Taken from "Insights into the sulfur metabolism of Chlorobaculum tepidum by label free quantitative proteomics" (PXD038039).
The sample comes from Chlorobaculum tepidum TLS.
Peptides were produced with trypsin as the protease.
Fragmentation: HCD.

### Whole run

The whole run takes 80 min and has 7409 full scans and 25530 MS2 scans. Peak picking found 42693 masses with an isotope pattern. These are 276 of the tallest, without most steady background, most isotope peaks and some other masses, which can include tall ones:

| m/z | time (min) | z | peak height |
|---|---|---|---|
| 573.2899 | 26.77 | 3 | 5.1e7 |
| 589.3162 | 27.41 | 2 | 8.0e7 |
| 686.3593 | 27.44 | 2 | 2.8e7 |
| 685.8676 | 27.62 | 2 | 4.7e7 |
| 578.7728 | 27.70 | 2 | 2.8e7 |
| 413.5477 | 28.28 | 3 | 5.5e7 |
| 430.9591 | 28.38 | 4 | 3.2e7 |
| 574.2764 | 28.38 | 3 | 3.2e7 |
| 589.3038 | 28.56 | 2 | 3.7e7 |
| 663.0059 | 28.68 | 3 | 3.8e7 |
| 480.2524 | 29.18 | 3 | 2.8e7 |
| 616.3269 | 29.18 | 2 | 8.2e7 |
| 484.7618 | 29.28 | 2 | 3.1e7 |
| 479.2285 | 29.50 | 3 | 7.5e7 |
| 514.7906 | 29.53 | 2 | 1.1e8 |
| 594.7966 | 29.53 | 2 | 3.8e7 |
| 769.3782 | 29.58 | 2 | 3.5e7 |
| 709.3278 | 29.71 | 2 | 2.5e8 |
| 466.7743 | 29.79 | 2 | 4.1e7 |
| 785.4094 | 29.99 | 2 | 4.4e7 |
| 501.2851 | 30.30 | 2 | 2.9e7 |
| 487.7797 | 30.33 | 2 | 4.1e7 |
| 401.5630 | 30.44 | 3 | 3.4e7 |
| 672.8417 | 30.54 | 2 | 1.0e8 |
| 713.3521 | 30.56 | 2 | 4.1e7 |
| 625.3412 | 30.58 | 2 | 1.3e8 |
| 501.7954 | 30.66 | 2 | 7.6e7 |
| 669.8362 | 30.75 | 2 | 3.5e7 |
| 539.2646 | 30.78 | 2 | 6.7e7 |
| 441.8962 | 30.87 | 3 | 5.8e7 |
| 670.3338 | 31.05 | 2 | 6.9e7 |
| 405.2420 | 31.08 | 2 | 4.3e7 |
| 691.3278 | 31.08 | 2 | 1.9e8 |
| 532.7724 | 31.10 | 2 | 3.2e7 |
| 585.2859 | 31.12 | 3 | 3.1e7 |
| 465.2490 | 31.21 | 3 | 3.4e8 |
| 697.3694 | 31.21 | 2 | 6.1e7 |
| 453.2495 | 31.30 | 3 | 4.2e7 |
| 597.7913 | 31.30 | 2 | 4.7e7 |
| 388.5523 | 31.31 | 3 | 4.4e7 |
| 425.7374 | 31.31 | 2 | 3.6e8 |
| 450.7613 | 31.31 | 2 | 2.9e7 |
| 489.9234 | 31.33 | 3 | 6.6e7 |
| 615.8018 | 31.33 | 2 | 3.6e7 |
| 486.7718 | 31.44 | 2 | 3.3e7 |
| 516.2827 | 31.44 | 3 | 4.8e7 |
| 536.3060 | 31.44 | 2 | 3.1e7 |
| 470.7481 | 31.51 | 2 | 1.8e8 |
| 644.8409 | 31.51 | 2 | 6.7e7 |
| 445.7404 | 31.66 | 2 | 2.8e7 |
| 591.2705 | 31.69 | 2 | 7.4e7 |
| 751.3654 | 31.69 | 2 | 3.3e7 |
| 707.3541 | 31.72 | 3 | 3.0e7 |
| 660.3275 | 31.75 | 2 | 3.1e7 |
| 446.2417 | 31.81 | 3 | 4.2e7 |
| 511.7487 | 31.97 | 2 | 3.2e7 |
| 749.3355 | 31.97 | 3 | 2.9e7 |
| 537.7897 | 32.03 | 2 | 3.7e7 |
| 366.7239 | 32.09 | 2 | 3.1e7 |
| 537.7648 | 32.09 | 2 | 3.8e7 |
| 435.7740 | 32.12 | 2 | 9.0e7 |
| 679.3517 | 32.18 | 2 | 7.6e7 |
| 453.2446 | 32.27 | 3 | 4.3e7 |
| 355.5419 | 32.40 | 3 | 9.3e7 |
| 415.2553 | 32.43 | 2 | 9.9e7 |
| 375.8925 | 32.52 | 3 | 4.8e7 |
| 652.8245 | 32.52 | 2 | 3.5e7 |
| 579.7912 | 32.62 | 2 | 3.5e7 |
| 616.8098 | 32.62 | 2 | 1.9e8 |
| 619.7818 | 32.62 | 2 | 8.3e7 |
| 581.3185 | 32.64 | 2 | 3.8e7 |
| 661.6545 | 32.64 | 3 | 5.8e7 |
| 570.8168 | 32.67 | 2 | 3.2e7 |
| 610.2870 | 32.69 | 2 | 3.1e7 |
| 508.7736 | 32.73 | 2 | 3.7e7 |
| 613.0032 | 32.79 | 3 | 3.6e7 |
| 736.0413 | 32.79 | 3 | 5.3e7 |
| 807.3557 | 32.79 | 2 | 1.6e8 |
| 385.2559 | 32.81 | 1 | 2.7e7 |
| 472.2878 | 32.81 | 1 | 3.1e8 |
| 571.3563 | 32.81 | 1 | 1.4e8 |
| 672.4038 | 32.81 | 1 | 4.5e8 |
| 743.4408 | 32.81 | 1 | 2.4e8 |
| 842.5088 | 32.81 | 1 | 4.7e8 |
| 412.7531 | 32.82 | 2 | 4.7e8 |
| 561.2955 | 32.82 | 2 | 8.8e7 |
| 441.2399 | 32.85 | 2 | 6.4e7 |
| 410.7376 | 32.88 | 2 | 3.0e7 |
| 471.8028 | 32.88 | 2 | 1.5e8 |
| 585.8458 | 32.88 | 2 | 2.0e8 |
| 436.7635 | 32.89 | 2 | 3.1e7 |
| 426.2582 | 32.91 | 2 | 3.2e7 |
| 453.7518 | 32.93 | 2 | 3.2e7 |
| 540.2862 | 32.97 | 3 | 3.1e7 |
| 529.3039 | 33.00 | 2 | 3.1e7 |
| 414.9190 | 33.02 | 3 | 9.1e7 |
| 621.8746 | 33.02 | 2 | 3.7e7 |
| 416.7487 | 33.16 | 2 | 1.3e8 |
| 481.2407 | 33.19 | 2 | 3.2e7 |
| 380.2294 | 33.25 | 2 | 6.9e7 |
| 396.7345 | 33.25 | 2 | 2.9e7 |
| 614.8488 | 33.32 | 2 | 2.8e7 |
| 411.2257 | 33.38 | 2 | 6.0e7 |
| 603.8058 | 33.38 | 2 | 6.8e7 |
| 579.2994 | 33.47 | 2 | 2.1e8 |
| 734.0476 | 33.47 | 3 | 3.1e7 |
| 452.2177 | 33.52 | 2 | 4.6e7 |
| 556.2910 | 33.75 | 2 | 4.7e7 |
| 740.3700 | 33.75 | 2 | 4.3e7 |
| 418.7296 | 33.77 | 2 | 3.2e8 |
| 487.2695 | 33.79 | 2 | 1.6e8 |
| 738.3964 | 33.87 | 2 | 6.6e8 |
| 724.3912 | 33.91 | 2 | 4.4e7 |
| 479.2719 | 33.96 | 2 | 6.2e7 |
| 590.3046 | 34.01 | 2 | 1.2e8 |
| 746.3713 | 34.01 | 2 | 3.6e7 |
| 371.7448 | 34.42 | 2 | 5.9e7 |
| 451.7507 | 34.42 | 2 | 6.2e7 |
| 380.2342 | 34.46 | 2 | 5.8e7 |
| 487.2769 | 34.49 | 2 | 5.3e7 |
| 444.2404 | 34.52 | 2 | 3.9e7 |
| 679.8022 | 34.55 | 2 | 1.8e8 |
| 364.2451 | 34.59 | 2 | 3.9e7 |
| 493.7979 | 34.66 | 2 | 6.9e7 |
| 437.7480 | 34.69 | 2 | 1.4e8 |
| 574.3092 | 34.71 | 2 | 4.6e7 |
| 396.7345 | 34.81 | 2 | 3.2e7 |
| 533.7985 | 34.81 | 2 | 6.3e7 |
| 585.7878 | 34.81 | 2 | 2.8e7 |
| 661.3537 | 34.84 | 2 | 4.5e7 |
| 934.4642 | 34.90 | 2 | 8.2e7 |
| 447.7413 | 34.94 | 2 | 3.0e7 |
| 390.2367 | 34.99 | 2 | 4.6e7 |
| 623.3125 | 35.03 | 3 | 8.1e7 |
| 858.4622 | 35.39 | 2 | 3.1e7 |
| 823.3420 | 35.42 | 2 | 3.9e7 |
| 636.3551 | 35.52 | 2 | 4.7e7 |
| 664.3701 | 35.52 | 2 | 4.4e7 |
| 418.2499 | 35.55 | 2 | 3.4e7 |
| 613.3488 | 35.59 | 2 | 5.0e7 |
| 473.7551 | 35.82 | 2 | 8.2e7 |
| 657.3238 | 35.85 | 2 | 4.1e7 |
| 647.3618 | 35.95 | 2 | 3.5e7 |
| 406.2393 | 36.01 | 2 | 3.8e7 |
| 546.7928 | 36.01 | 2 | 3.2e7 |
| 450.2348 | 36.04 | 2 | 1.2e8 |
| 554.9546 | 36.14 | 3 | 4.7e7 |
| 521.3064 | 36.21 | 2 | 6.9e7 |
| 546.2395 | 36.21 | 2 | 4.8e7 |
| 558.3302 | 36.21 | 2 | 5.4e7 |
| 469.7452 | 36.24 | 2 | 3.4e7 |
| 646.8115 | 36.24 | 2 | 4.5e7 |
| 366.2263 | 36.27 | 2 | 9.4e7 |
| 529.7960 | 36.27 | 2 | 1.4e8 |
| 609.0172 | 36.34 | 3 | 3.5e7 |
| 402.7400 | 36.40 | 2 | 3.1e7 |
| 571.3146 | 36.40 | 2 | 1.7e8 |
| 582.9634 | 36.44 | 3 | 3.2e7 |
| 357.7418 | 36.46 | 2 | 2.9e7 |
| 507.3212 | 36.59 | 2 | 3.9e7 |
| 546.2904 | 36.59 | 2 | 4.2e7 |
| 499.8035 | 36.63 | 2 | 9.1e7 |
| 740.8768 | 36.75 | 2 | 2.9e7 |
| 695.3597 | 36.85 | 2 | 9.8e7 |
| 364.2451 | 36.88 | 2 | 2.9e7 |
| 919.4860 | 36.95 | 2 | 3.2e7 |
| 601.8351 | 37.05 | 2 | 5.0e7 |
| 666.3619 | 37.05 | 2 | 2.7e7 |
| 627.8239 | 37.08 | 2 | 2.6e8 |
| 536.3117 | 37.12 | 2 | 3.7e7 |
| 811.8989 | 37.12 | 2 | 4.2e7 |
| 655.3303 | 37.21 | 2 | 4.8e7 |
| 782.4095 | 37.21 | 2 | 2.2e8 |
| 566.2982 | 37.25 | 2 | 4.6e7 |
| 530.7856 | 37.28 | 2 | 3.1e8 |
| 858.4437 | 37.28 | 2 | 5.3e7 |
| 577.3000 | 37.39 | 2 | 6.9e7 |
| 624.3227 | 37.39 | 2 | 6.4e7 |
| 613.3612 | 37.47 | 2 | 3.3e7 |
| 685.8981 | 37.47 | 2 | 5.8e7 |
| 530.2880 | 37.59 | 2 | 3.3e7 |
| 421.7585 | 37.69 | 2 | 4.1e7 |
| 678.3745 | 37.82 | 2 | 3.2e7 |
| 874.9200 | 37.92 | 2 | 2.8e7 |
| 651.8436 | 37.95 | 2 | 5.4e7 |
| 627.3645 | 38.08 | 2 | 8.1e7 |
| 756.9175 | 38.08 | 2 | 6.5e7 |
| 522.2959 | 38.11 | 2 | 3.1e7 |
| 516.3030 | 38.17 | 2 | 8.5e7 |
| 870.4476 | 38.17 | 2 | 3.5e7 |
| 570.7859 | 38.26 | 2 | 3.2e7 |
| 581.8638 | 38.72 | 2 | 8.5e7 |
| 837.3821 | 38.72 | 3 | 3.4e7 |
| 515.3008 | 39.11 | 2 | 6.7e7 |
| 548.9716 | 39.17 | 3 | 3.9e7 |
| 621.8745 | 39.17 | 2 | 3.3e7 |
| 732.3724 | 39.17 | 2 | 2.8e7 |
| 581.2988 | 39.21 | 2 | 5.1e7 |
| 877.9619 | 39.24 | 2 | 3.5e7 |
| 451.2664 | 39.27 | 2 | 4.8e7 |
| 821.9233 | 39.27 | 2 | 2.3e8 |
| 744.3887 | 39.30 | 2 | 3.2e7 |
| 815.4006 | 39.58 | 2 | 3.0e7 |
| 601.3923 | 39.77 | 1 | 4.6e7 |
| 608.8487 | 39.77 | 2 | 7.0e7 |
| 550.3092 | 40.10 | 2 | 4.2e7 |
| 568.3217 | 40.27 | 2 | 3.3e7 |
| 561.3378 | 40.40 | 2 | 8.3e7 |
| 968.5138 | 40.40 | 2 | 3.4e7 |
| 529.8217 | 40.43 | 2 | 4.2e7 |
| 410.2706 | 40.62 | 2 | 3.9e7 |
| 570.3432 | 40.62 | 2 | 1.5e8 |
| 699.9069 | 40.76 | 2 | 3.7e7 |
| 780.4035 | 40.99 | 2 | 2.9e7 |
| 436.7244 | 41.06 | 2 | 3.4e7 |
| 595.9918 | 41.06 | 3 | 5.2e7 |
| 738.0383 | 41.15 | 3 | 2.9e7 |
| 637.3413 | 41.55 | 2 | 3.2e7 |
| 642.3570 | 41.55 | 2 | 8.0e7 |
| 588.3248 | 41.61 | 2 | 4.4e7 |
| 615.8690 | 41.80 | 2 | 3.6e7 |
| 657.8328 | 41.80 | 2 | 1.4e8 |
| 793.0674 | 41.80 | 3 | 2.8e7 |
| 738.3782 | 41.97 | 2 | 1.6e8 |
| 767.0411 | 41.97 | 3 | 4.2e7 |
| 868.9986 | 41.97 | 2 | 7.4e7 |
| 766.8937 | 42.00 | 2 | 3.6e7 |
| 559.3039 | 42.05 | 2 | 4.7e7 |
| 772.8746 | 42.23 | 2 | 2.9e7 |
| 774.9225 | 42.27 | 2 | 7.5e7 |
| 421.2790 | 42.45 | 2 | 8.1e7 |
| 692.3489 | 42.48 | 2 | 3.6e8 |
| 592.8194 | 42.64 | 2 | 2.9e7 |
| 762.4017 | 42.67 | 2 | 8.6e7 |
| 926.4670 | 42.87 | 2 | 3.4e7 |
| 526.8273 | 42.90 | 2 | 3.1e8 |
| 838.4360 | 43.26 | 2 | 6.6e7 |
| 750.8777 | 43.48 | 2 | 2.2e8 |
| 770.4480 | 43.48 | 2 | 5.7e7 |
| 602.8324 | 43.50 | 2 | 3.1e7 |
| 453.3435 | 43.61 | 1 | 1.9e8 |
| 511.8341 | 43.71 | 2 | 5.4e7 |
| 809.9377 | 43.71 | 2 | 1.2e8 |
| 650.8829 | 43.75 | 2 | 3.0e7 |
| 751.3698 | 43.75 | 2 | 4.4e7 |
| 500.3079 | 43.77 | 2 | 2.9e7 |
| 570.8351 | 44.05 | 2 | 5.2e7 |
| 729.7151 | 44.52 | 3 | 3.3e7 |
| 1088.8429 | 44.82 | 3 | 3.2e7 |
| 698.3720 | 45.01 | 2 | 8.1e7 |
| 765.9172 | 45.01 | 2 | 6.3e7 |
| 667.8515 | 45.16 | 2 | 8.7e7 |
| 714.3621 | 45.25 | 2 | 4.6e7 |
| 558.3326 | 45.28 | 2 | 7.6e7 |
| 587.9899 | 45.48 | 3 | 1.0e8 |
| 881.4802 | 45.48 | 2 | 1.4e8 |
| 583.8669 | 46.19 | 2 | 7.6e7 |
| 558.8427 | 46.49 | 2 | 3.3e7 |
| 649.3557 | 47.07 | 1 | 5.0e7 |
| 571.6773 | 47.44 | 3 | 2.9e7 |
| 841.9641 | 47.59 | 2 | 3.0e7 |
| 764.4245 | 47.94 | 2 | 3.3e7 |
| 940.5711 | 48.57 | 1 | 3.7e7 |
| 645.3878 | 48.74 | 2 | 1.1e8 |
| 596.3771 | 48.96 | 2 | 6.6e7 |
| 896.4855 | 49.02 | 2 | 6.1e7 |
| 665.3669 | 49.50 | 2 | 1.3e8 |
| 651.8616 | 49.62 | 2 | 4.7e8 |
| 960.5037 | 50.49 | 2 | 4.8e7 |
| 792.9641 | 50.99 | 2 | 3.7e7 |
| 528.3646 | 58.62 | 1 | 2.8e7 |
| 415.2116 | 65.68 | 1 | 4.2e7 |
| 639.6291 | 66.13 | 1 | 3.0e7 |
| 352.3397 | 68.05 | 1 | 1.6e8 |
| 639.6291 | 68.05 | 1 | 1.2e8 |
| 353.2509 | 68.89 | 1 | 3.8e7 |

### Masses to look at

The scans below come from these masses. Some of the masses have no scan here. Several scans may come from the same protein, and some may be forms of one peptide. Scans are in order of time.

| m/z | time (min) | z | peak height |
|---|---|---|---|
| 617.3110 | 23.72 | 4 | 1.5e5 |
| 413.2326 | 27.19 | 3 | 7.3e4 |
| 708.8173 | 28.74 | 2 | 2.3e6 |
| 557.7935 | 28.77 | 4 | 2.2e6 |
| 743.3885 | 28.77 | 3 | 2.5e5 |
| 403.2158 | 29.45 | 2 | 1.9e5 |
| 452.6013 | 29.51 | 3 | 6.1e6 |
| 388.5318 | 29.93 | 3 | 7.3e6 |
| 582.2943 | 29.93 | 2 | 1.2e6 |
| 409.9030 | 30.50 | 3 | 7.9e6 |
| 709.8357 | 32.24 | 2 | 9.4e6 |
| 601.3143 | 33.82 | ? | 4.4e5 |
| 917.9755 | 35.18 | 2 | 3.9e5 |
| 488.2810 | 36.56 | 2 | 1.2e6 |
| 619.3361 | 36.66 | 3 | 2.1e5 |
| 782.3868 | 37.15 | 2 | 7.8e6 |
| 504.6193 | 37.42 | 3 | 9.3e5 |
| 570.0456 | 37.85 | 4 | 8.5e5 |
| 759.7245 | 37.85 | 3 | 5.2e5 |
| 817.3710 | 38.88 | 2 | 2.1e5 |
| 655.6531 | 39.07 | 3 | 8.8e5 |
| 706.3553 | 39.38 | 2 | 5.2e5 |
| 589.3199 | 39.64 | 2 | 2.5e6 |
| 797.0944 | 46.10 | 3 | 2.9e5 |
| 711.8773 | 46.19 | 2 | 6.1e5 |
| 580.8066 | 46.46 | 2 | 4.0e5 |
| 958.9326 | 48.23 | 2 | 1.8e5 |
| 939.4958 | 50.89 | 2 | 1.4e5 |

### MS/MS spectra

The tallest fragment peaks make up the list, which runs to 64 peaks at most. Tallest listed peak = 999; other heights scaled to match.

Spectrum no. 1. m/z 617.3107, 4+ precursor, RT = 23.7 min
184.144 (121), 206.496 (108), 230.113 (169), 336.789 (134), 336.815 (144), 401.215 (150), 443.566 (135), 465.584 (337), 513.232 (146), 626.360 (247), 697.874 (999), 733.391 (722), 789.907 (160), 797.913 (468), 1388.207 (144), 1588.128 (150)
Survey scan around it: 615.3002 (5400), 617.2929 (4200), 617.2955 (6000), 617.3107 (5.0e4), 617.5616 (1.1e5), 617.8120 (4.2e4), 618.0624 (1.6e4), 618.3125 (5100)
Peak assignments: 230.113 internal TQ, 401.215 y3, 465.584 y12(3+), 626.360 y5, 697.874 y12(2+), 733.391 y13(2+), 797.913 y14(2+)
Candidates, best first:
1. AETQQSNIEAPDNEKGKPKPER (0.60)
Source protein: Multidrug resistance protein A (emrA, Q8KG63), if the peptide is right

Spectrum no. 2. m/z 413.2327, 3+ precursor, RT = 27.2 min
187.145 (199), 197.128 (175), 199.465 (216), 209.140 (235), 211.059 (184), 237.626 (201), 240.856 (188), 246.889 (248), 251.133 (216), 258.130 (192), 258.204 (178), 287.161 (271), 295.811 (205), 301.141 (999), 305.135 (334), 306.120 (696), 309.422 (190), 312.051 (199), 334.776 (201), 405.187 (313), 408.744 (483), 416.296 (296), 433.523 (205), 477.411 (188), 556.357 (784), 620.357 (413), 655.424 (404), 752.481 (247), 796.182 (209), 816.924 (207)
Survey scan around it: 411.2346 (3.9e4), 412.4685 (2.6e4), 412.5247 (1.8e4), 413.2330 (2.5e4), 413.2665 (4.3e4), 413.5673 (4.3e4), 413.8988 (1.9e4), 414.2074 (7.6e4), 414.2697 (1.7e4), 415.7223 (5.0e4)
Peak assignments: 251.133 b5-H2O(2+), 305.135 b3-H2O, 306.120 b3-NH3, 405.187 b4-NH3, 408.744 y7(2+), 416.296 y3, 556.357 y5-CH4SO, 620.357 y5, 655.424 y6-CH4SO, 752.481 y7-CH4SO
Candidates, best first:
1. QGHVPVGM(ox)LKR (0.75)
Source protein: Trigger factor (tig, Q8KB57), if the peptide is right

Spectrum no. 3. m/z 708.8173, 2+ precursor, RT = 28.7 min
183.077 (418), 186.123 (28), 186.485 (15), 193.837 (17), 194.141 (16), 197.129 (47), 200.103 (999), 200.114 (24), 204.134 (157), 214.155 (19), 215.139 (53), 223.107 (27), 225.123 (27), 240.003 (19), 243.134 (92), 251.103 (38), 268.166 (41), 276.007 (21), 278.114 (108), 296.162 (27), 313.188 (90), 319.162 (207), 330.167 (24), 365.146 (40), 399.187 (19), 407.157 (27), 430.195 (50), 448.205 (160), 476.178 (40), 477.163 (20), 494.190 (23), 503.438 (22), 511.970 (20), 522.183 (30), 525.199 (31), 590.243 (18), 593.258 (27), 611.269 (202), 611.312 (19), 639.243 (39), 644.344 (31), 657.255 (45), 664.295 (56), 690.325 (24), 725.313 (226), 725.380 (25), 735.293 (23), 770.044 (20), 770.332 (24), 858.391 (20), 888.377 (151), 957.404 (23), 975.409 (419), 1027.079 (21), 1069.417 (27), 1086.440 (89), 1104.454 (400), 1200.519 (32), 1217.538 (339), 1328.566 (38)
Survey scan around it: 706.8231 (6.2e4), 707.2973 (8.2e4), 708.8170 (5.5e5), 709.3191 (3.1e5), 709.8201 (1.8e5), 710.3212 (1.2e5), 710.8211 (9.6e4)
Peak assignments: 183.077 b2-NH3, 186.123 y2-H2O, 200.103 b2, 204.134 y2, 215.139 internal IE-CO, 223.107 internal SY-CO, 225.123 internal IE-H2O, 243.134 internal IE, 251.103 internal SY, 278.114 internal YN, 296.162 b3-NH3, 313.188 b3, 319.162 y3, 330.167 internal IES, 365.146 internal SYN, 407.157 internal NYE, 430.195 y4-H2O, 448.205 y4, 494.190 internal ESYN, 522.183 internal NYED, 593.258 y5-H2O, 611.269 y5, 664.295 y11-H2O(2+), 725.313 y6, 888.377 y7, 957.404 y8-H2O, 975.409 y8, 1086.440 y9-H2O, 1104.454 y9, 1200.519 y10-NH3, 1217.538 y10, 1328.566 y11-NH3
Candidates, best first:
1. AQIESYNYEDGK (0.99)
Source protein: Trigger factor (tig, Q8KB57)

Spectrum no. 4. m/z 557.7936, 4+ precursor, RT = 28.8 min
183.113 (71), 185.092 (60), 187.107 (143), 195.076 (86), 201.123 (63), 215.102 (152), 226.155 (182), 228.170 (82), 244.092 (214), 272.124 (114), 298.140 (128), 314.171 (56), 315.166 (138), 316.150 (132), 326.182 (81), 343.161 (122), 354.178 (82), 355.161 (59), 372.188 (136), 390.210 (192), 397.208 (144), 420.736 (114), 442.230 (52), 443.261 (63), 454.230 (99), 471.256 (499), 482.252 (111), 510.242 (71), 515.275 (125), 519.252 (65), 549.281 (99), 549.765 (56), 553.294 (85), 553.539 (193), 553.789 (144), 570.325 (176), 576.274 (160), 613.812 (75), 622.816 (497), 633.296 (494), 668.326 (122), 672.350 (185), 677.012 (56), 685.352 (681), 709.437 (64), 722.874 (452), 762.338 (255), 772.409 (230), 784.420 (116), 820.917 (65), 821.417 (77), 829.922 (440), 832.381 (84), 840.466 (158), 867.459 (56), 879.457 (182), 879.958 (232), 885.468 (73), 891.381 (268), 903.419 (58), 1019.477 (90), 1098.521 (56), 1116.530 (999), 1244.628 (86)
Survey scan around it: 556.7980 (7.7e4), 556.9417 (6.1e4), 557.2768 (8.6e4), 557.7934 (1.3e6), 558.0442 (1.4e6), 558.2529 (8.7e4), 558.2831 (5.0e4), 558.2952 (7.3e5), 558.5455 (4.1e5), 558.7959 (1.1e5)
Peak assignments: 183.113 b2-NH3, 187.107 internal DV-CO, 201.123 internal VT, 215.102 internal DV, 226.155 internal KP, 228.170 internal VK, 244.092 internal AGD, 272.124 internal GDV, 298.140 internal DVT-H2O, 314.171 internal DVV, 316.150 internal DVT, 343.161 internal AGDV, 354.178 b4-H2O, 355.161 b4-NH3, 372.188 b4, 390.210 y3, 443.261 a5, 454.230 b5-NH3, 471.256 b5, 482.252 y13(3+), 510.242 y9(2+), 515.275 y14(3+), 519.252 y4, 549.765 y10-H2O(2+), 553.294 precursor-H2O(4+), 553.539 precursor-NH3(4+), 553.789 precursor-NH3(4+) isotope, 570.325 b6, 576.274 y5, 613.812 y11-H2O(2+), 622.816 y11(2+), 633.296 y6, 668.326 b7-NH3, 672.350 y12(2+), 677.012 y19(3+), 685.352 b7, 722.874 y13(2+), 762.338 y7, 772.409 y14(2+), 784.420 b8, 820.917 y15-H2O(2+), 821.417 y15-H2O(2+) isotope, 829.922 y15(2+), 867.459 b9-H2O, 879.457 y16(2+), 879.958 y16(2+) isotope, 885.468 b9, 891.381 y8, 1019.477 y9, 1098.521 y10-H2O, 1116.530 y10, 1244.628 y11
Candidates, best first:
1. KAGDVVDVTVKPKEEGGETNR (0.99)
Source protein: Trigger factor (tig, Q8KB57)

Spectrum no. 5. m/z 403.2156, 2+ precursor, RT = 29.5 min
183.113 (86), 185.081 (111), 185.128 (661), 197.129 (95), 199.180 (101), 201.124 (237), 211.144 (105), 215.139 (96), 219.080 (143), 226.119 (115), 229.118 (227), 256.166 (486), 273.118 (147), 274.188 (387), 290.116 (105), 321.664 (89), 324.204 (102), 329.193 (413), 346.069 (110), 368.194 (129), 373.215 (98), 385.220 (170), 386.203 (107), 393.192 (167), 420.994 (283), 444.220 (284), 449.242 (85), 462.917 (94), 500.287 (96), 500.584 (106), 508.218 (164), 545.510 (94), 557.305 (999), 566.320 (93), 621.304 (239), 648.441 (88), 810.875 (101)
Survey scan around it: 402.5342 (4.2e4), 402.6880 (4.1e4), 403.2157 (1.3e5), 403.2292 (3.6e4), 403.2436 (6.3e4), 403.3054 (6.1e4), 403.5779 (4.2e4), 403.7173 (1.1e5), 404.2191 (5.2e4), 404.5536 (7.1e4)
Peak assignments: 185.128 b2, 329.193 y3-CH4SO, 393.192 y3, 444.220 y4-CH4SO, 508.218 y4, 557.305 y5-CH4SO, 621.304 y5
Candidates, best first:
1. AILDAM(ox)R (0.95)
Source protein: Uncharacterized protein (CT1238, Q8KD19)

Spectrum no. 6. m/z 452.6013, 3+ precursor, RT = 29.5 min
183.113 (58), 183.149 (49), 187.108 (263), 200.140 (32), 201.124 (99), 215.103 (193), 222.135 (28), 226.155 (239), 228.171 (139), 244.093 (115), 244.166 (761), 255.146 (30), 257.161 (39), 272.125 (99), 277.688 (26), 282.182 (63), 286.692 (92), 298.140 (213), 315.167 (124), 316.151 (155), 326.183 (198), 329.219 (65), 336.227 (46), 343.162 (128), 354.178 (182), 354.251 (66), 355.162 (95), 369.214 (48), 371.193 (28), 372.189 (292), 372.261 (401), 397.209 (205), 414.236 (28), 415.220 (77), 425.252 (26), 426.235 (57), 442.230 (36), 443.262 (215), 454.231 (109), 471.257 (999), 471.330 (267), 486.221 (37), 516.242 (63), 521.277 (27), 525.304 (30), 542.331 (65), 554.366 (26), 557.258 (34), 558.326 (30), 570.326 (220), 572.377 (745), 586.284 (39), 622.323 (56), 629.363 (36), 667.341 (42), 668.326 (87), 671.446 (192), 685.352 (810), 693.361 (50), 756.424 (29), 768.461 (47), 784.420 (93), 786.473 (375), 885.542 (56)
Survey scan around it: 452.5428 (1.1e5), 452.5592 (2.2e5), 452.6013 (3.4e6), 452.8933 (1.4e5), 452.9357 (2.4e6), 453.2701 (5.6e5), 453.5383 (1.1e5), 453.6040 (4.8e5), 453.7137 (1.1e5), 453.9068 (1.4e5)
Relative to scan 4, this peptide measures about 872.36 Da lighter. Shared peaks include that scan's b4, b5, b6, b7 and b8. Moved by the same mass, divided by the ion's charge: scan 4's y10 to 244.166 (y2 here), y11 to 372.261 (y3 here), y13(2+) to 286.692 (y5(2+) here), y14(2+) to 336.227 (y6(2+) here).
Peak assignments: 183.113 b2-NH3, 187.108 internal DV-CO, 200.140 b2, 201.124 internal VT, 215.103 internal DV, 226.155 y2-H2O, 228.171 internal VK, 244.093 internal AGD, 244.166 y2, 257.161 b3, 272.125 internal GDV, 277.688 y5-H2O(2+), 286.692 y5(2+), 298.140 internal DVT-H2O, 316.151 internal DVT, 329.219 internal TVK, 336.227 y6(2+), 343.162 internal AGDV, 354.178 b4-H2O, 354.251 y3-H2O, 355.162 b4-NH3, 371.193 internal GDVV, 372.189 b4, 372.261 y3, 415.220 internal VDVT, 443.262 a5, 454.231 b5-NH3, 471.257 b5, 471.330 y4, 542.331 a6, 554.366 y5-H2O, 570.326 b6, 572.377 y5, 667.341 b7-H2O, 668.326 b7-NH3, 671.446 y6, 685.352 b7, 756.424 a8, 768.461 y7-H2O, 784.420 b8, 786.473 y7, 885.542 y8
Candidates, best first:
1. KAGDVVDVTVKPK (0.99)
Source protein: Trigger factor (tig, Q8KB57)

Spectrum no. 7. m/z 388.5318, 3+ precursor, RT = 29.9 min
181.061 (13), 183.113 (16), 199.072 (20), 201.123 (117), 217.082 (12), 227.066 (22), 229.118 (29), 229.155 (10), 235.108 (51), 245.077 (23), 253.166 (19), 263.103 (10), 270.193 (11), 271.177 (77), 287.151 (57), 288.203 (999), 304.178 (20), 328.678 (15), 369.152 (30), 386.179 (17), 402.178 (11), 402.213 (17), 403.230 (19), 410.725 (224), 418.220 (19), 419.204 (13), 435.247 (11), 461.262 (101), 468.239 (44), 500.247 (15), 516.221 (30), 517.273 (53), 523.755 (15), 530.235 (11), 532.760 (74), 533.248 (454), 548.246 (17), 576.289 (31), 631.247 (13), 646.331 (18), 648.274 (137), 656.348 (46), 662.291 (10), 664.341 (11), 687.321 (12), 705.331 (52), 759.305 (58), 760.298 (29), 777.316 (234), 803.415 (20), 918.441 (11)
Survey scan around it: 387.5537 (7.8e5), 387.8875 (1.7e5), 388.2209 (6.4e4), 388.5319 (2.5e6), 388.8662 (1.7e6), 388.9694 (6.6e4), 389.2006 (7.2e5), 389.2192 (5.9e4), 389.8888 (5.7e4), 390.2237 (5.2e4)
Peak assignments: 201.123 a2, 217.082 internal ED-CO, 227.066 internal ED-H2O, 229.118 b2, 235.108 internal DF-CO, 245.077 internal ED, 263.103 internal DF, 270.193 y2-H2O, 271.177 y2-NH3, 288.203 y2, 304.178 internal FR, 328.678 y5-NH3(2+), 386.179 internal RND, 402.213 y6-NH3(2+), 403.230 y3, 410.725 y6(2+), 418.220 internal FRN, 419.204 internal DFR, 468.239 y7(2+), 500.247 y4-NH3, 517.273 y4, 523.755 y8-H2O(2+), 532.760 y8(2+), 533.248 internal DFRN, 548.246 internal EDFR, 656.348 y5-NH3, 803.415 y6-NH3, 918.441 y7-NH3
Candidates, best first:
1. VEDFRNDIR (0.99)
Source protein: Trigger factor (tig, Q8KB57)

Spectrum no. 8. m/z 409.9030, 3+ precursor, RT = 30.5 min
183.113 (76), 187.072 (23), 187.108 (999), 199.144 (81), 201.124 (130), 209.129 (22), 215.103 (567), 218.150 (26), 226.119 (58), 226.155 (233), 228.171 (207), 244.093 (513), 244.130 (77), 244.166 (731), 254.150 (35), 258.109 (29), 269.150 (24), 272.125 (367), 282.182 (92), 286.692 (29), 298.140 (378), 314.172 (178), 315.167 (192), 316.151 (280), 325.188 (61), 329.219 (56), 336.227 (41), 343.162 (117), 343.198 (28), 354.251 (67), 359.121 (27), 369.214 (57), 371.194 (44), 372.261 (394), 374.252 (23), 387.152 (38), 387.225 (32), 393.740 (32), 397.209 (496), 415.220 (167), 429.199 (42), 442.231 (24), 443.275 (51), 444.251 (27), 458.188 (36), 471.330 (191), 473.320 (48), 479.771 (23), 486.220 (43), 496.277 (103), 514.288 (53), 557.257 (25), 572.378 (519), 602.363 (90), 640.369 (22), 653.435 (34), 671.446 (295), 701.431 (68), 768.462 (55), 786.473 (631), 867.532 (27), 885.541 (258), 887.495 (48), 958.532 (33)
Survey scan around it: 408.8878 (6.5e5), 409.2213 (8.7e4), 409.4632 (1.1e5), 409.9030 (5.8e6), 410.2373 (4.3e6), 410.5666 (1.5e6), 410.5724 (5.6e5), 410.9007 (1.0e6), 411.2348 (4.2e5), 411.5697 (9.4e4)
Compared with scan 6, the neutral mass is about 128.09 Da lighter. Shared peaks include scan 6's y3, y4, y5, y5(2+), y6, y6(2+), y7 and y8. Moved by the same mass: scan 6's b4 to 244.093 (b3 here), b5 to 343.162 (b4 here), b6 to 442.231 (b5 here), b7 to 557.257 (b6 here).
Peak assignments: 183.113 internal VT-H2O, 187.108 internal DV-CO, 199.144 internal VV, 201.124 internal VT, 215.103 internal DV, 226.155 y2-H2O, 228.171 internal VK, 244.093 b3, 244.166 y2, 272.125 internal GDV, 286.692 y5(2+), 298.140 internal DVT-H2O, 314.172 internal DVV, 315.167 a4, 316.151 internal DVT, 329.219 internal TVK, 336.227 y6(2+), 343.162 b4, 354.251 y3-H2O, 371.194 internal GDVV, 372.261 y3, 393.740 y7(2+), 415.220 internal VDVT, 429.199 internal DVVD, 442.231 b5, 443.275 y8(2+), 471.330 y4, 557.257 b6, 572.378 y5, 653.435 y6-H2O, 671.446 y6, 768.462 y7-H2O, 786.473 y7, 867.532 y8-H2O, 885.541 y8
Candidates, best first:
1. AGDVVDVTVKPK (0.99)
Source protein: Trigger factor (tig, Q8KB57)
Likely interfering peptide: ASLAGEVEVAKR (3+), giving 343.198 b4, 374.252 y3, 473.320 y4, 602.363 y5, 701.431 y6, 887.495 y8, 958.532 y9

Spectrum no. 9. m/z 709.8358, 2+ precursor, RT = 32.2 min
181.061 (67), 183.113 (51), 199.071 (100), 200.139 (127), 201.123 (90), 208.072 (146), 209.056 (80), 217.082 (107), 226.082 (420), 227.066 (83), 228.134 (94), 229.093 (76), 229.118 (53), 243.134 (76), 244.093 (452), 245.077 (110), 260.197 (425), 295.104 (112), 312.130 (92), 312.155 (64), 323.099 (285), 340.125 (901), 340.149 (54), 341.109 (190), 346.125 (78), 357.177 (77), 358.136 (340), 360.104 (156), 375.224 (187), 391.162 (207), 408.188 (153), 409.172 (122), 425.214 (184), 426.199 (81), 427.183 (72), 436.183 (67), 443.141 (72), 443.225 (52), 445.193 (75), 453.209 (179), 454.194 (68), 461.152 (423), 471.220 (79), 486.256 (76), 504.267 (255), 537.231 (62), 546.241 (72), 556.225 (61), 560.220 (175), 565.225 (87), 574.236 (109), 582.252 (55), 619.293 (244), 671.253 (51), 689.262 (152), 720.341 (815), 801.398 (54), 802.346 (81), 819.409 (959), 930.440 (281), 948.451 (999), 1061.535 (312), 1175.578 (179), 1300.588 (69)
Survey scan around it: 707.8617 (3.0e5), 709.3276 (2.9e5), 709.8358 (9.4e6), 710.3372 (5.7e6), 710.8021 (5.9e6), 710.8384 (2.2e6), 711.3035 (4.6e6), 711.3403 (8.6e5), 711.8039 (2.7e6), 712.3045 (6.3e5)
Peak assignments: 183.113 internal VT-H2O, 199.071 internal TD-H2O, 200.139 internal NL-CO, 201.123 internal VT, 217.082 internal TD, 226.082 b2-H2O, 227.066 b2-NH3, 228.134 internal NL, 229.093 internal NN, 229.118 internal EV, 243.134 internal LE, 244.093 b2, 245.077 internal DE, 260.197 y2, 340.125 b3-H2O, 341.109 b3-NH3, 346.125 internal TDE, 357.177 internal NLE, 358.136 b3, 360.104 internal DED, 375.224 y3, 443.225 a4, 445.193 internal EVTD, 453.209 b4-H2O, 454.194 b4-NH3, 461.152 internal TDED, 471.220 b4, 486.256 y4-H2O, 504.267 y4, 582.252 b5-H2O, 619.293 y5, 720.341 y6, 801.398 y7-H2O, 819.409 y7, 930.440 y8-H2O, 948.451 y8, 1061.535 y9, 1175.578 y10
Candidates, best first:
1. ENNLEVTDEDIK (0.99)
Source protein: Trigger factor (tig, Q8KB57)

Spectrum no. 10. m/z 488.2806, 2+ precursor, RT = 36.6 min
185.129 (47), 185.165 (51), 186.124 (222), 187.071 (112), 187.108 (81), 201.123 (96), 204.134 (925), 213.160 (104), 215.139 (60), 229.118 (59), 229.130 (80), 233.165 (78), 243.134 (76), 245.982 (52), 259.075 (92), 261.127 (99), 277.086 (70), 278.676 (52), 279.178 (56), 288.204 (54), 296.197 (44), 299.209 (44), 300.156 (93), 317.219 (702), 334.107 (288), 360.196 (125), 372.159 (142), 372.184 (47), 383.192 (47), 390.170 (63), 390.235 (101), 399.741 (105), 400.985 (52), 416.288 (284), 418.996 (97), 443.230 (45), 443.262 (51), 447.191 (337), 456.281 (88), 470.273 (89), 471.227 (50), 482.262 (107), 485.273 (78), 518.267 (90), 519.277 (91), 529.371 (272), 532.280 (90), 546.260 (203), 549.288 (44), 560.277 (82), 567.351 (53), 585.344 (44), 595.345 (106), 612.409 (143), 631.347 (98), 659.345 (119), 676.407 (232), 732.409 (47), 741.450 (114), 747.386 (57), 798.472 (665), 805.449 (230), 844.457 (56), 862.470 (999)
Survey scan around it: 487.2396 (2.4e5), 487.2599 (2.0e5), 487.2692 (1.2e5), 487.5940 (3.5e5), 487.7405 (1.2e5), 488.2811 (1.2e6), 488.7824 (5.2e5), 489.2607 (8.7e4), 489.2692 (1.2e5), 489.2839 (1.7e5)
Peak assignments: 185.165 internal LV-CO, 186.124 y2-H2O, 187.071 internal GE, 187.108 y2-NH3, 204.134 y2, 213.160 internal LV, 259.075 internal EM(ox)-H2O, 261.127 internal M(ox)L, 277.086 internal EM(ox), 300.156 b3, 317.219 y3, 334.107 internal GEM(ox), 360.196 internal M(ox)LV, 372.159 internal EM(ox)L-H2O, 383.192 b4-CH4SO, 390.170 internal EM(ox)L, 416.288 y4, 447.191 b4, 456.281 precursor-CH4SO(2+), 529.371 y5, 532.280 a5, 560.277 b5, 595.345 b6-CH4SO, 612.409 y6-CH4SO, 631.347 a6, 659.345 b6, 676.407 y6, 741.450 y7-CH4SO, 798.472 y8-CH4SO, 805.449 y7, 844.457 y8-H2O, 862.470 y8
Candidates, best first:
1. LGEM(ox)LVLGK (0.99)
Source protein: UPF0251 protein CT1277 (CT1277, Q8KCY0)
Likely interfering peptide: LGKDAVEDLESVGK (3+), giving 299.209 b3, 390.235 y4, 485.273 b5, 519.277 y5, 747.386 y7

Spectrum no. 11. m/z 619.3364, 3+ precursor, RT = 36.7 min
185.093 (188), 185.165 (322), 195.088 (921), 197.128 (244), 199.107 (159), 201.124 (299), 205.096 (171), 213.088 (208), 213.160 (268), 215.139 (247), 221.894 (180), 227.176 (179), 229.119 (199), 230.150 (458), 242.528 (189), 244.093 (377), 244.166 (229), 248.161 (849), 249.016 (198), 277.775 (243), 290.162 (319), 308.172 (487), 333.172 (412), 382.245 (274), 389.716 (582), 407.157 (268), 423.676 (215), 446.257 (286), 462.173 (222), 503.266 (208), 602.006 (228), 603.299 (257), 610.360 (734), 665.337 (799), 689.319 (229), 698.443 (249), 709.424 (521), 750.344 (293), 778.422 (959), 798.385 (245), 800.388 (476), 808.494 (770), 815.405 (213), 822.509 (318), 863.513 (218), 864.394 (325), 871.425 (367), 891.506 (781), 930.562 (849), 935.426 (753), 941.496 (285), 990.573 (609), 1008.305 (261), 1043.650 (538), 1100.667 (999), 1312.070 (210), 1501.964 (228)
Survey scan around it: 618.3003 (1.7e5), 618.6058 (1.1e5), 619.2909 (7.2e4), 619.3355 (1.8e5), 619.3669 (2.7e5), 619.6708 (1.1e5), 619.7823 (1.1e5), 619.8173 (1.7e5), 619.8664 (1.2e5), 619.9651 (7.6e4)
Peak assignments: 197.128 b2, 382.245 b4, 503.266 y4-H2O, 709.424 b7, 750.344 y6, 800.388 y7-CH4SO, 808.494 b8, 864.394 y7, 871.425 y8-CH4SO, 935.426 y8
Candidates, best first:
1. VPGKVVEVLANDNQM(ox)VK (0.90)
Source protein: Multidrug resistance protein A (emrA, Q8KG63)

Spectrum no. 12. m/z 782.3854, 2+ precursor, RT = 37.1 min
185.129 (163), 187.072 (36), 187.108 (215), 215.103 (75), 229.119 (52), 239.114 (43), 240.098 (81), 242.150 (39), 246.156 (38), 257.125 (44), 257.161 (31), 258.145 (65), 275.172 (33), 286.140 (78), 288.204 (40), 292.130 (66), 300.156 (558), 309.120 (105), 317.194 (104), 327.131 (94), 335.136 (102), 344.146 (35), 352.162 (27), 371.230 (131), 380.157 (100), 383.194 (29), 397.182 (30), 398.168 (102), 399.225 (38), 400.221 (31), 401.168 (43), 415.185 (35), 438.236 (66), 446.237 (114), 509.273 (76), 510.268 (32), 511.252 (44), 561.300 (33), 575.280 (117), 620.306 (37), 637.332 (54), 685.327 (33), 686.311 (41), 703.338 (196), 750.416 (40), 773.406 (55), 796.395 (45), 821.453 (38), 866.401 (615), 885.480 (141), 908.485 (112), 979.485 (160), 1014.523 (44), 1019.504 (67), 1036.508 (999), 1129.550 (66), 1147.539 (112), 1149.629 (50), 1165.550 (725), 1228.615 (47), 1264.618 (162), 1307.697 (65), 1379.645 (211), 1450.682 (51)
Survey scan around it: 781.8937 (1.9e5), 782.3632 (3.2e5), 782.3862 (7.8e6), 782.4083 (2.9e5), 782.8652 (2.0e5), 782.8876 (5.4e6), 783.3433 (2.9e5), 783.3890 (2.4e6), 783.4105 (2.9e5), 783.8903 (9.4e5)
Peak assignments: 185.129 b2, 187.072 internal AD, 187.108 internal DV-CO, 215.103 internal DV, 229.119 internal VE, 246.156 y2, 286.140 internal ADV, 292.130 internal YQ, 300.156 b3, 317.194 y3, 344.146 internal DVE, 371.230 a4, 399.225 b4, 401.168 internal DVEG, 415.185 internal ADVE, 446.237 y4, 575.280 y5, 685.327 y6-H2O, 686.311 y6-NH3, 703.338 y6, 866.401 y7, 979.485 y8, 1036.508 y9, 1147.539 y10-H2O, 1165.550 y10, 1264.618 y11, 1379.645 y12, 1450.682 y13
Candidates, best first:
1. LADVEGLYQEEAAR (0.99)
Source protein: UPF0251 protein CT1277 (CT1277, Q8KCY0)
Likely interfering peptide: QQSALQSAIQAYQK (2+), giving 257.125 b2, 275.172 y2, 438.236 y3, 509.273 y4, 637.332 y5, 750.416 y6, 821.453 y7, 908.485 y8, 1149.629 y10, 1307.697 y12

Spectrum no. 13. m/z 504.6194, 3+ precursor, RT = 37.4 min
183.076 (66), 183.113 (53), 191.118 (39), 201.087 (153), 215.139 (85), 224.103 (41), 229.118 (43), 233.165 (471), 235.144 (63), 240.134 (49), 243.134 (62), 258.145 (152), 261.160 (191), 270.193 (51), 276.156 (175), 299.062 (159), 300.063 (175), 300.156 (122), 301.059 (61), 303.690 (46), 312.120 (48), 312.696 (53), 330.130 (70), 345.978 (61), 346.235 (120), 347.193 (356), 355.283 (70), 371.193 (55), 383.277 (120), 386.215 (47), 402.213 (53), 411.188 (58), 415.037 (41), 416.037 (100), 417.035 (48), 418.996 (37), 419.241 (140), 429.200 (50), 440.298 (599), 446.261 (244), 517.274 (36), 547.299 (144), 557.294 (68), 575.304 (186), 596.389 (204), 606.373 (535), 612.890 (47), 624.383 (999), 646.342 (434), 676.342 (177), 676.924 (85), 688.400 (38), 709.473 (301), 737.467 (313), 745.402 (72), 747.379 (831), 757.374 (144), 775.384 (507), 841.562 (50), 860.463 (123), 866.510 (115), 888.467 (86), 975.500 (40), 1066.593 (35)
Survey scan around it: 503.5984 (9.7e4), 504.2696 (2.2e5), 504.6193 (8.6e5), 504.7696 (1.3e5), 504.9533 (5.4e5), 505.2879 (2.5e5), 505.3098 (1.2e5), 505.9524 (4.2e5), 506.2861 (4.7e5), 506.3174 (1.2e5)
Peak assignments: 183.076 internal EA-H2O, 201.087 internal EA, 215.139 internal IE-CO, 229.118 internal EV, 243.134 internal IE, 258.145 y2-H2O, 270.193 b2, 276.156 y2, 300.156 internal AEV, 303.690 b6-H2O(2+), 312.120 internal EAE-H2O, 312.696 b6(2+), 330.130 internal EAE, 347.193 y3, 355.283 a3, 371.193 internal AEVA, 383.277 b3, 429.200 internal EAEV, 440.298 b4, 446.261 y4, 557.294 y5-H2O, 575.304 y5, 596.389 a6, 606.373 b6-H2O, 624.383 b6, 646.342 y6, 709.473 a7, 737.467 b7, 757.374 y7-H2O, 775.384 y7, 866.510 b8, 888.467 y8, 975.500 y9, 1066.593 b10
Candidates, best first:
1. RIIGPSIEAEVAEK (0.99)
Source protein: Trigger factor (tig, Q8KB57)

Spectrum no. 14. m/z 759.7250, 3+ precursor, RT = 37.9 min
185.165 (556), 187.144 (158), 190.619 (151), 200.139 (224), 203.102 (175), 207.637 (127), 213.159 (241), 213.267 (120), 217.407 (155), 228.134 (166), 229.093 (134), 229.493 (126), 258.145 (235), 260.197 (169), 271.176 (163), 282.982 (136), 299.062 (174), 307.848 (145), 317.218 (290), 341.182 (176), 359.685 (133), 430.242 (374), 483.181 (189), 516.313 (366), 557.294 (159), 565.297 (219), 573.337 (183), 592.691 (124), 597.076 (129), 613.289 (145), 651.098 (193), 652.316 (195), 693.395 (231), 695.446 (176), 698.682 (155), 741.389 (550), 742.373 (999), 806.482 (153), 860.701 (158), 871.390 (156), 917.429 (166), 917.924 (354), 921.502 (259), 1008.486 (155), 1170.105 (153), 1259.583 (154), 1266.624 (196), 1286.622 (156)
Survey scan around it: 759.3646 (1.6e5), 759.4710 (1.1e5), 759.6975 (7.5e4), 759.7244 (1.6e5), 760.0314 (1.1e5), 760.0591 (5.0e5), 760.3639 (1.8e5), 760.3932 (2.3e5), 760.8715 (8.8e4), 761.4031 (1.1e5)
Peak assignments: 258.145 y2-H2O, 565.297 y5, 693.395 y6, 806.482 y7, 921.502 y8, 1266.624 y11
Candidates, best first:
1. IAKENNLEVTDEDIKAFAEK (0.90)
Source protein: Trigger factor (tig, Q8KB57)

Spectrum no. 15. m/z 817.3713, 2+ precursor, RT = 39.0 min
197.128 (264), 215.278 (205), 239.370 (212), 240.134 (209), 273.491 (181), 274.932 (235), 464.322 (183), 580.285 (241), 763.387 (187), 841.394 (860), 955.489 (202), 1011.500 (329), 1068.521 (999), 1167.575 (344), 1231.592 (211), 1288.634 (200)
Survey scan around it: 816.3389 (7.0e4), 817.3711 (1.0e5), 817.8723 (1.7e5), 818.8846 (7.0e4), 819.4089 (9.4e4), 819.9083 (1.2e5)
Peak assignments: none
Candidates, best first: no peptide assigned

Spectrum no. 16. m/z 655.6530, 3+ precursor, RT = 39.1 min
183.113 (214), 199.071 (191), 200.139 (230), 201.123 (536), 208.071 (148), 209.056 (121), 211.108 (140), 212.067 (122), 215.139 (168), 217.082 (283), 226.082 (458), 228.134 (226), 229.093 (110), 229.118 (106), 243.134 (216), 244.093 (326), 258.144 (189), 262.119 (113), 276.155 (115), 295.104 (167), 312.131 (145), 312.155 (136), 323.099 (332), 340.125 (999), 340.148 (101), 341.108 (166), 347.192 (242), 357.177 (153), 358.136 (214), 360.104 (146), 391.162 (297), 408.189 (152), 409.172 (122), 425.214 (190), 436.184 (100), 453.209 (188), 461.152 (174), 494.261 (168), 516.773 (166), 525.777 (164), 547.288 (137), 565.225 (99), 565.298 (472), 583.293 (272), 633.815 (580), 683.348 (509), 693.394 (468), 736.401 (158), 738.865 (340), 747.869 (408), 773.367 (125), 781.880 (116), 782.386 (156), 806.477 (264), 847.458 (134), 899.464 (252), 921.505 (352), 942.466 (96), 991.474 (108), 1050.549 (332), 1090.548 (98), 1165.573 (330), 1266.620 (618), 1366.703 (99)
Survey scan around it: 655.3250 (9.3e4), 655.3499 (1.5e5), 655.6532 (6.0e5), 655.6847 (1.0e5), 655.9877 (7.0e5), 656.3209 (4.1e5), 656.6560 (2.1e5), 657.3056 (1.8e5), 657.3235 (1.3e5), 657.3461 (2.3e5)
Against scan 14, this peptide measures about 312.22 Da lighter. Shared peaks include that scan's y5, y6, y7, y8 and y11.
Peak assignments: 183.113 internal VT-H2O, 199.071 internal TD-H2O, 200.139 internal KA, 201.123 internal VT, 211.108 internal EV-H2O, 215.139 internal LE-CO, 217.082 internal TD, 226.082 b2-H2O, 228.134 internal NL, 229.093 internal NN, 229.118 internal EV, 243.134 internal LE, 244.093 b2, 258.144 y2-H2O, 276.155 y2, 340.125 b3-H2O, 341.108 b3-NH3, 347.192 y3, 357.177 internal NLE, 358.136 b3, 360.104 internal DED, 453.209 b4-H2O, 461.152 internal TDED, 494.261 y4, 516.773 y9-H2O(2+), 525.777 y9(2+), 547.288 y5-H2O, 565.298 y5, 583.293 y10(2+), 633.815 y11(2+), 683.348 y12(2+), 693.394 y6, 738.865 y13-H2O(2+), 747.869 y13(2+), 806.477 y7, 921.505 y8, 1050.549 y9, 1165.573 y10, 1266.620 y11
Candidates, best first:
1. ENNLEVTDEDIKAFAEK (0.99)
Source protein: Trigger factor (tig, Q8KB57)

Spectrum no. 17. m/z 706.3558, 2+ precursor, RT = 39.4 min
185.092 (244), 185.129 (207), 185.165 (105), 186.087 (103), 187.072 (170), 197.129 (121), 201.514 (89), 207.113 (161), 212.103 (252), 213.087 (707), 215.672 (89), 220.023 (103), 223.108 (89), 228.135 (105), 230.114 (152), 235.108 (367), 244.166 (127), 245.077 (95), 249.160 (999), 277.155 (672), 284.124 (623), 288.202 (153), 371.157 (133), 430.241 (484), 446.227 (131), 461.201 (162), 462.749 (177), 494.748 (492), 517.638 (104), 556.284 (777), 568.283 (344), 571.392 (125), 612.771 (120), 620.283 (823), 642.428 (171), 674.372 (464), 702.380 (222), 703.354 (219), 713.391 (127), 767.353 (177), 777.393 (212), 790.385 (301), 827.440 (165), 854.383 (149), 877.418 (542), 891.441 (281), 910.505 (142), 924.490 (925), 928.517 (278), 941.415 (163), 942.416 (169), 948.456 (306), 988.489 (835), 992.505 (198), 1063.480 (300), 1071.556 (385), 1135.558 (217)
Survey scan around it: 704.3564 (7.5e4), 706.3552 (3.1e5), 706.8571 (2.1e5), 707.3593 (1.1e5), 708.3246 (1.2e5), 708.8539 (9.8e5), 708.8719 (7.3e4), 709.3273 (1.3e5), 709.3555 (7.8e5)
Peak assignments: 249.160 a2, 277.155 b2, 430.241 y4, 446.227 y8(2+), 462.749 y9-CH4SO(2+), 494.748 y9(2+), 568.283 y10(2+), 713.391 y7-CH4SO, 777.393 y7, 827.440 y8-CH4SO, 891.441 y8, 924.490 y9-CH4SO, 988.489 y9, 1071.556 y10-CH4SO, 1135.558 y10
Candidates, best first:
1. YIFPNSM(ox)LPSAR (0.90)
Source protein: Cyclopropane-fatty-acyl-phospholipid synthase (cfa2, Q8KB29)

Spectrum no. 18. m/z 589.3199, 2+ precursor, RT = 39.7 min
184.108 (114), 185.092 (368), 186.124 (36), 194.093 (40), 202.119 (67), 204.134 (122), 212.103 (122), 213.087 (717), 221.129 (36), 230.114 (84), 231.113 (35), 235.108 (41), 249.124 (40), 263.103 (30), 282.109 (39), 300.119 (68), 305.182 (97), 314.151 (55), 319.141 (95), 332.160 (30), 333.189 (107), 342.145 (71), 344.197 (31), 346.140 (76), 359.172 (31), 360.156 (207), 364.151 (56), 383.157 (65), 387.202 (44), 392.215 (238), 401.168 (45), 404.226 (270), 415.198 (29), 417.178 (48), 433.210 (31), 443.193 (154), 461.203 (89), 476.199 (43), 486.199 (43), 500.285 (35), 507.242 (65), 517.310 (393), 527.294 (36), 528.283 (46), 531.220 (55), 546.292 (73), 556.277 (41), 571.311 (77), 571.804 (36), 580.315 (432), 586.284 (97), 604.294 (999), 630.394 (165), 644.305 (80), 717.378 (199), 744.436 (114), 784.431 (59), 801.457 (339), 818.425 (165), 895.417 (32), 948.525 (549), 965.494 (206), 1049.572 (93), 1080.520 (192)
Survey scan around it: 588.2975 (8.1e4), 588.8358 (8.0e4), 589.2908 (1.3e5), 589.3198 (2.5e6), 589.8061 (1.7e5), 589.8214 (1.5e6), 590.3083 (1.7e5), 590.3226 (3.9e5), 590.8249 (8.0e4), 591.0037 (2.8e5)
Peak assignments: 202.119 a2, 212.103 b2-H2O, 213.087 b2-NH3, 221.129 internal TF-CO, 230.114 b2, 231.113 internal TF-H2O, 249.124 internal TF, 319.141 internal FGN, 333.189 y3, 359.172 b3-H2O, 360.156 b3-NH3, 387.202 y4-NH3, 404.226 y4, 417.178 b4-NH3, 500.285 y5-NH3, 517.310 y5, 531.220 b5-NH3, 580.315 precursor-H2O(2+), 630.394 y6, 644.305 b6-NH3, 744.436 y7, 784.431 y8-NH3, 801.457 y8, 948.525 y9, 1049.572 y10
Candidates, best first:
1. QTFGNILASAR (0.99)
Source protein: UPF0251 protein CT1277 (CT1277, Q8KCY0)

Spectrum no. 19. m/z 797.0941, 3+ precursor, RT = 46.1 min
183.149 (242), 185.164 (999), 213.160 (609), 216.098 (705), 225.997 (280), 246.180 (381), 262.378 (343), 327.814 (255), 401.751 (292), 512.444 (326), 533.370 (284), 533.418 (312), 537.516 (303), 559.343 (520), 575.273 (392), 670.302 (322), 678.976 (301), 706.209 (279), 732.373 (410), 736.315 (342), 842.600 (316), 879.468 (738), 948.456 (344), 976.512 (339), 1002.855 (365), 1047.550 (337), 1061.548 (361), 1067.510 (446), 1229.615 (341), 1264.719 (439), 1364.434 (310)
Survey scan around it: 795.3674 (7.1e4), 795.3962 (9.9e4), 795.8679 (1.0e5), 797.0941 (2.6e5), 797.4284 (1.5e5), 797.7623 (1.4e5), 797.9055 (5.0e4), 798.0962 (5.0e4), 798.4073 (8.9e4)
Peak assignments: 185.164 a2, 213.160 b2, 246.180 y2, 559.343 y5, 948.456 b8, 976.512 y9, 1047.550 y10, 1061.548 b9, 1264.719 y13-CH4SO
Candidates, best first:
1. IVFDEKTDLPLAAGM(ox)NVIAEVK (0.90)
Source protein: Multidrug resistance protein A (emrA, Q8KG63)

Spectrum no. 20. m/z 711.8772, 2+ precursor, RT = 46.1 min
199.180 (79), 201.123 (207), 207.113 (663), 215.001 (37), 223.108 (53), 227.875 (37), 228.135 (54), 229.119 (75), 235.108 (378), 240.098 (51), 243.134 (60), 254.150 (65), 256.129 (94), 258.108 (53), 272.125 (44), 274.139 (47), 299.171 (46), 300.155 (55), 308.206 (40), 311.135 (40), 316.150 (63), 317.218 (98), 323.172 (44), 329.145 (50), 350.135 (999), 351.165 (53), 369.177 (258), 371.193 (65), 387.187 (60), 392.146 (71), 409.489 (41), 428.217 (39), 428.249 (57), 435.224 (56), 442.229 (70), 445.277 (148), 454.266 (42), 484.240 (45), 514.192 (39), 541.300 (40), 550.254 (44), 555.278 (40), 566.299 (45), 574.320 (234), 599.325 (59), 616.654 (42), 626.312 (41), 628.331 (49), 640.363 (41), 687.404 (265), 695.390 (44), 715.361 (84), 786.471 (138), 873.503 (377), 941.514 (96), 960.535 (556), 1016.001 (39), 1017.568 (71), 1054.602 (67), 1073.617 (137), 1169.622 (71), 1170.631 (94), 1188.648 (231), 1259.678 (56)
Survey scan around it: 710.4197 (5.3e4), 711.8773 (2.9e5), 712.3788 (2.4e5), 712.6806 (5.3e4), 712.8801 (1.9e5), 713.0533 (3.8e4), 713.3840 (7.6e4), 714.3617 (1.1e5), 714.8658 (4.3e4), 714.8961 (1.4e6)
Peak assignments: 201.123 internal LS, 207.113 a2, 229.119 internal DL, 235.108 b2, 240.098 internal EQ-H2O, 243.134 internal IE, 256.129 internal SSV-H2O, 258.108 internal EQ, 274.139 internal SSV, 299.171 internal QAV, 300.155 internal ADL, 311.135 internal EQA-H2O, 316.150 internal DLS, 317.218 y3, 329.145 internal EQA, 350.135 b3, 371.193 internal IEQ, 387.187 internal ADLS, 428.217 internal EQAV, 428.249 y4-NH3, 442.229 internal IEQA, 445.277 y4, 550.254 b5, 574.320 y5, 687.404 y6, 786.471 y7, 873.503 y8, 960.535 y9, 1073.617 y10, 1170.631 y11-H2O, 1188.648 y11, 1259.678 y12
Candidates, best first:
1. YADLSSVIEQAVK (0.99)
Source protein: 3-methyl-2-oxobutanoate hydroxymethyltransferase (panB, Q8KCS2)

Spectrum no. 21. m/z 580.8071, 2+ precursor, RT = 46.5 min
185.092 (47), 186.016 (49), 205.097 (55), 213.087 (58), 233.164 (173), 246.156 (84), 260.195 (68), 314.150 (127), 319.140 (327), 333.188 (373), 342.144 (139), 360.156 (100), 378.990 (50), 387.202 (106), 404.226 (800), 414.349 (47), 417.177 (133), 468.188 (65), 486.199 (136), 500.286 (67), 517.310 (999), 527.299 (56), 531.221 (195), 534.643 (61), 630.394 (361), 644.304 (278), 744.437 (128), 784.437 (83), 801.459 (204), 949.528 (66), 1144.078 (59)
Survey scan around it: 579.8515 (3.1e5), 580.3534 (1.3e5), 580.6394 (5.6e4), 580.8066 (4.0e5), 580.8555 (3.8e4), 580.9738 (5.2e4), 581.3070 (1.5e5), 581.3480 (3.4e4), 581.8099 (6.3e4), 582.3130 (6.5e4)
Relative to scan 18, this peptide measures about 17.03 Da lighter. Recurring here: scan 18's y3, y4, y5, y6, y7 and y8. Shifted by that mass: that scan's b2 to 213.087.
Peak assignments: 185.092 a2, 205.097 internal FG, 213.087 b2, 246.156 y2, 319.140 internal FGN, 333.188 y3, 342.144 b3-H2O, 360.156 b3, 387.202 y4-NH3, 404.226 y4, 417.177 b4, 500.286 y5-NH3, 517.310 y5, 531.221 b5, 630.394 y6, 644.304 b6, 744.437 y7, 784.437 y8-NH3, 801.459 y8
Candidates, best first:
1. (pyro)-QTFGNILASAR (0.99)
Source protein: UPF0251 protein CT1277 (CT1277, Q8KCY0)

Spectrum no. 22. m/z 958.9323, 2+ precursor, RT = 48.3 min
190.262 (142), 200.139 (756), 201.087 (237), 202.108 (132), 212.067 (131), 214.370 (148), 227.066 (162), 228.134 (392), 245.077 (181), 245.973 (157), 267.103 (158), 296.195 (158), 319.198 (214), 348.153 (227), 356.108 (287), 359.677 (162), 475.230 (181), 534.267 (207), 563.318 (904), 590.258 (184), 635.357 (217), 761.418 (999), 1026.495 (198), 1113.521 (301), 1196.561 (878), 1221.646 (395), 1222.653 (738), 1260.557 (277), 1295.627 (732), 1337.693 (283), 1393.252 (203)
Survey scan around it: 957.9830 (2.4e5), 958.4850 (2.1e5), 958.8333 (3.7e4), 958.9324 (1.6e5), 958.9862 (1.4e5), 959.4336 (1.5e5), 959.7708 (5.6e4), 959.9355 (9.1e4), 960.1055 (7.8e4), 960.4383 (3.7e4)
Peak assignments: 227.066 b2-H2O, 245.077 b2, 356.108 b3-H2O, 635.357 y5, 1026.495 y8, 1113.521 y9, 1196.561 y10-CH4SO, 1260.557 y10, 1295.627 y11-CH4SO
Candidates, best first:
1. EDEALVM(ox)SFDEFEAIR (0.90)
Source protein: UPF0251 protein CT1277 (CT1277, Q8KCY0)

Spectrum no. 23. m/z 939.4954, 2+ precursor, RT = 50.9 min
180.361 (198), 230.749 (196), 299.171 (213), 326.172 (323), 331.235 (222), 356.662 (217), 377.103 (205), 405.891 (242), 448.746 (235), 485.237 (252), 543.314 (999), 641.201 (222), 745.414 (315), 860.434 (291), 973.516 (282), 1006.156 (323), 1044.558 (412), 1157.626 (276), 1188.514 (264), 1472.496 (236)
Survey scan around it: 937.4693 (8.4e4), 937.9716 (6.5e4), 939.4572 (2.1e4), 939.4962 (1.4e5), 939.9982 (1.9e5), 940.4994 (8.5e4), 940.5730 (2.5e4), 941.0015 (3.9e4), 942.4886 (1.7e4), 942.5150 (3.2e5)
Peak assignments: 326.172 internal PDL, 331.235 y3, 485.237 b6-H2O, 543.314 y5, 745.414 y7, 860.434 y8, 973.516 y9, 1044.558 y10, 1157.626 y11
Candidates, best first:
1. SSAGSIFALAIDTTPDLAK (0.90)
Source protein: SpoU rRNA methylase family protein (CT1888, Q8KBA1)

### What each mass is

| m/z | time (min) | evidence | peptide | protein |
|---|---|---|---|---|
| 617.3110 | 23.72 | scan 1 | AETQQSNIEAPDNEKGKPKPER (uncertain) | emrA, if the peptide is right |
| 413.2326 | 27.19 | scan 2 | QGHVPVGM(ox)LKR (uncertain) | tig, if the peptide is right |
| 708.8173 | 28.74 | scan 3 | AQIESYNYEDGK | tig |
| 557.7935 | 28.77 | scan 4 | KAGDVVDVTVKPKEEGGETNR | tig |
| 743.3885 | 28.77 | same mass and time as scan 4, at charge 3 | KAGDVVDVTVKPKEEGGETNR | tig |
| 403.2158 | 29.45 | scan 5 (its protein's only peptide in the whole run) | AILDAM(ox)R | Uncharacterized protein (Q8KD19) (rests on one peptide) |
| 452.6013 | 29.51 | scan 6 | KAGDVVDVTVKPK | tig |
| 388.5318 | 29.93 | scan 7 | VEDFRNDIR | tig |
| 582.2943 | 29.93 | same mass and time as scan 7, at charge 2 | VEDFRNDIR | tig |
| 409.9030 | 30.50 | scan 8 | AGDVVDVTVKPK | tig |
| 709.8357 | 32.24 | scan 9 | ENNLEVTDEDIK | tig |
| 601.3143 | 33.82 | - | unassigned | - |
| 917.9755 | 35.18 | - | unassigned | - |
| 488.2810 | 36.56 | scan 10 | LGEM(ox)LVLGK | CT1277 |
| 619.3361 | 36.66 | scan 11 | VPGKVVEVLANDNQM(ox)VK | emrA |
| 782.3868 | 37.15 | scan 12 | LADVEGLYQEEAAR | CT1277 |
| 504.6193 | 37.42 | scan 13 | RIIGPSIEAEVAEK | tig |
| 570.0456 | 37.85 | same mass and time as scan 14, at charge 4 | IAKENNLEVTDEDIKAFAEK | tig |
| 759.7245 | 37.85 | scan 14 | IAKENNLEVTDEDIKAFAEK | tig |
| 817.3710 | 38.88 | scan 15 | unassigned | - |
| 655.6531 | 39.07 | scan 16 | ENNLEVTDEDIKAFAEK | tig |
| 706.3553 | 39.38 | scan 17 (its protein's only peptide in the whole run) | YIFPNSM(ox)LPSAR | cfa2 (rests on one peptide) |
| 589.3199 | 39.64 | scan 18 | QTFGNILASAR | CT1277 |
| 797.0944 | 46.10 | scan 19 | IVFDEKTDLPLAAGM(ox)NVIAEVK | emrA |
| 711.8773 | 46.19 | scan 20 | YADLSSVIEQAVK | panB |
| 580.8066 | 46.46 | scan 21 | (pyro)-QTFGNILASAR | CT1277 |
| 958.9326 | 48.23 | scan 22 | EDEALVM(ox)SFDEFEAIR | CT1277 |
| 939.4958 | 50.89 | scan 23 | SSAGSIFALAIDTTPDLAK | SpoU rRNA methylase family protein (Q8KBA1) |

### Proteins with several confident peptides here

- Scans 3, 4, 6, 7, 8, 9, 13, 14 and 16: 9 peptides of Trigger factor (tig, Q8KB57). These scans cover residues 56-69, 90-101, 206-226, 258-266 and 351-370 of its 426 residues. Scan 2 may belong here too.
- Scans 10, 12, 18, 21 and 22: 4 peptides of UPF0251 protein CT1277 (CT1277, Q8KCY0). These scans cover residues 28-57, 64-74 and 77-85 of its 197 residues.
- Scans 11 and 19: 2 peptides of Multidrug resistance protein A (emrA, Q8KG63). These scans cover residues 71-87 and 307-328 of its 330 residues. Scan 1 may belong here too.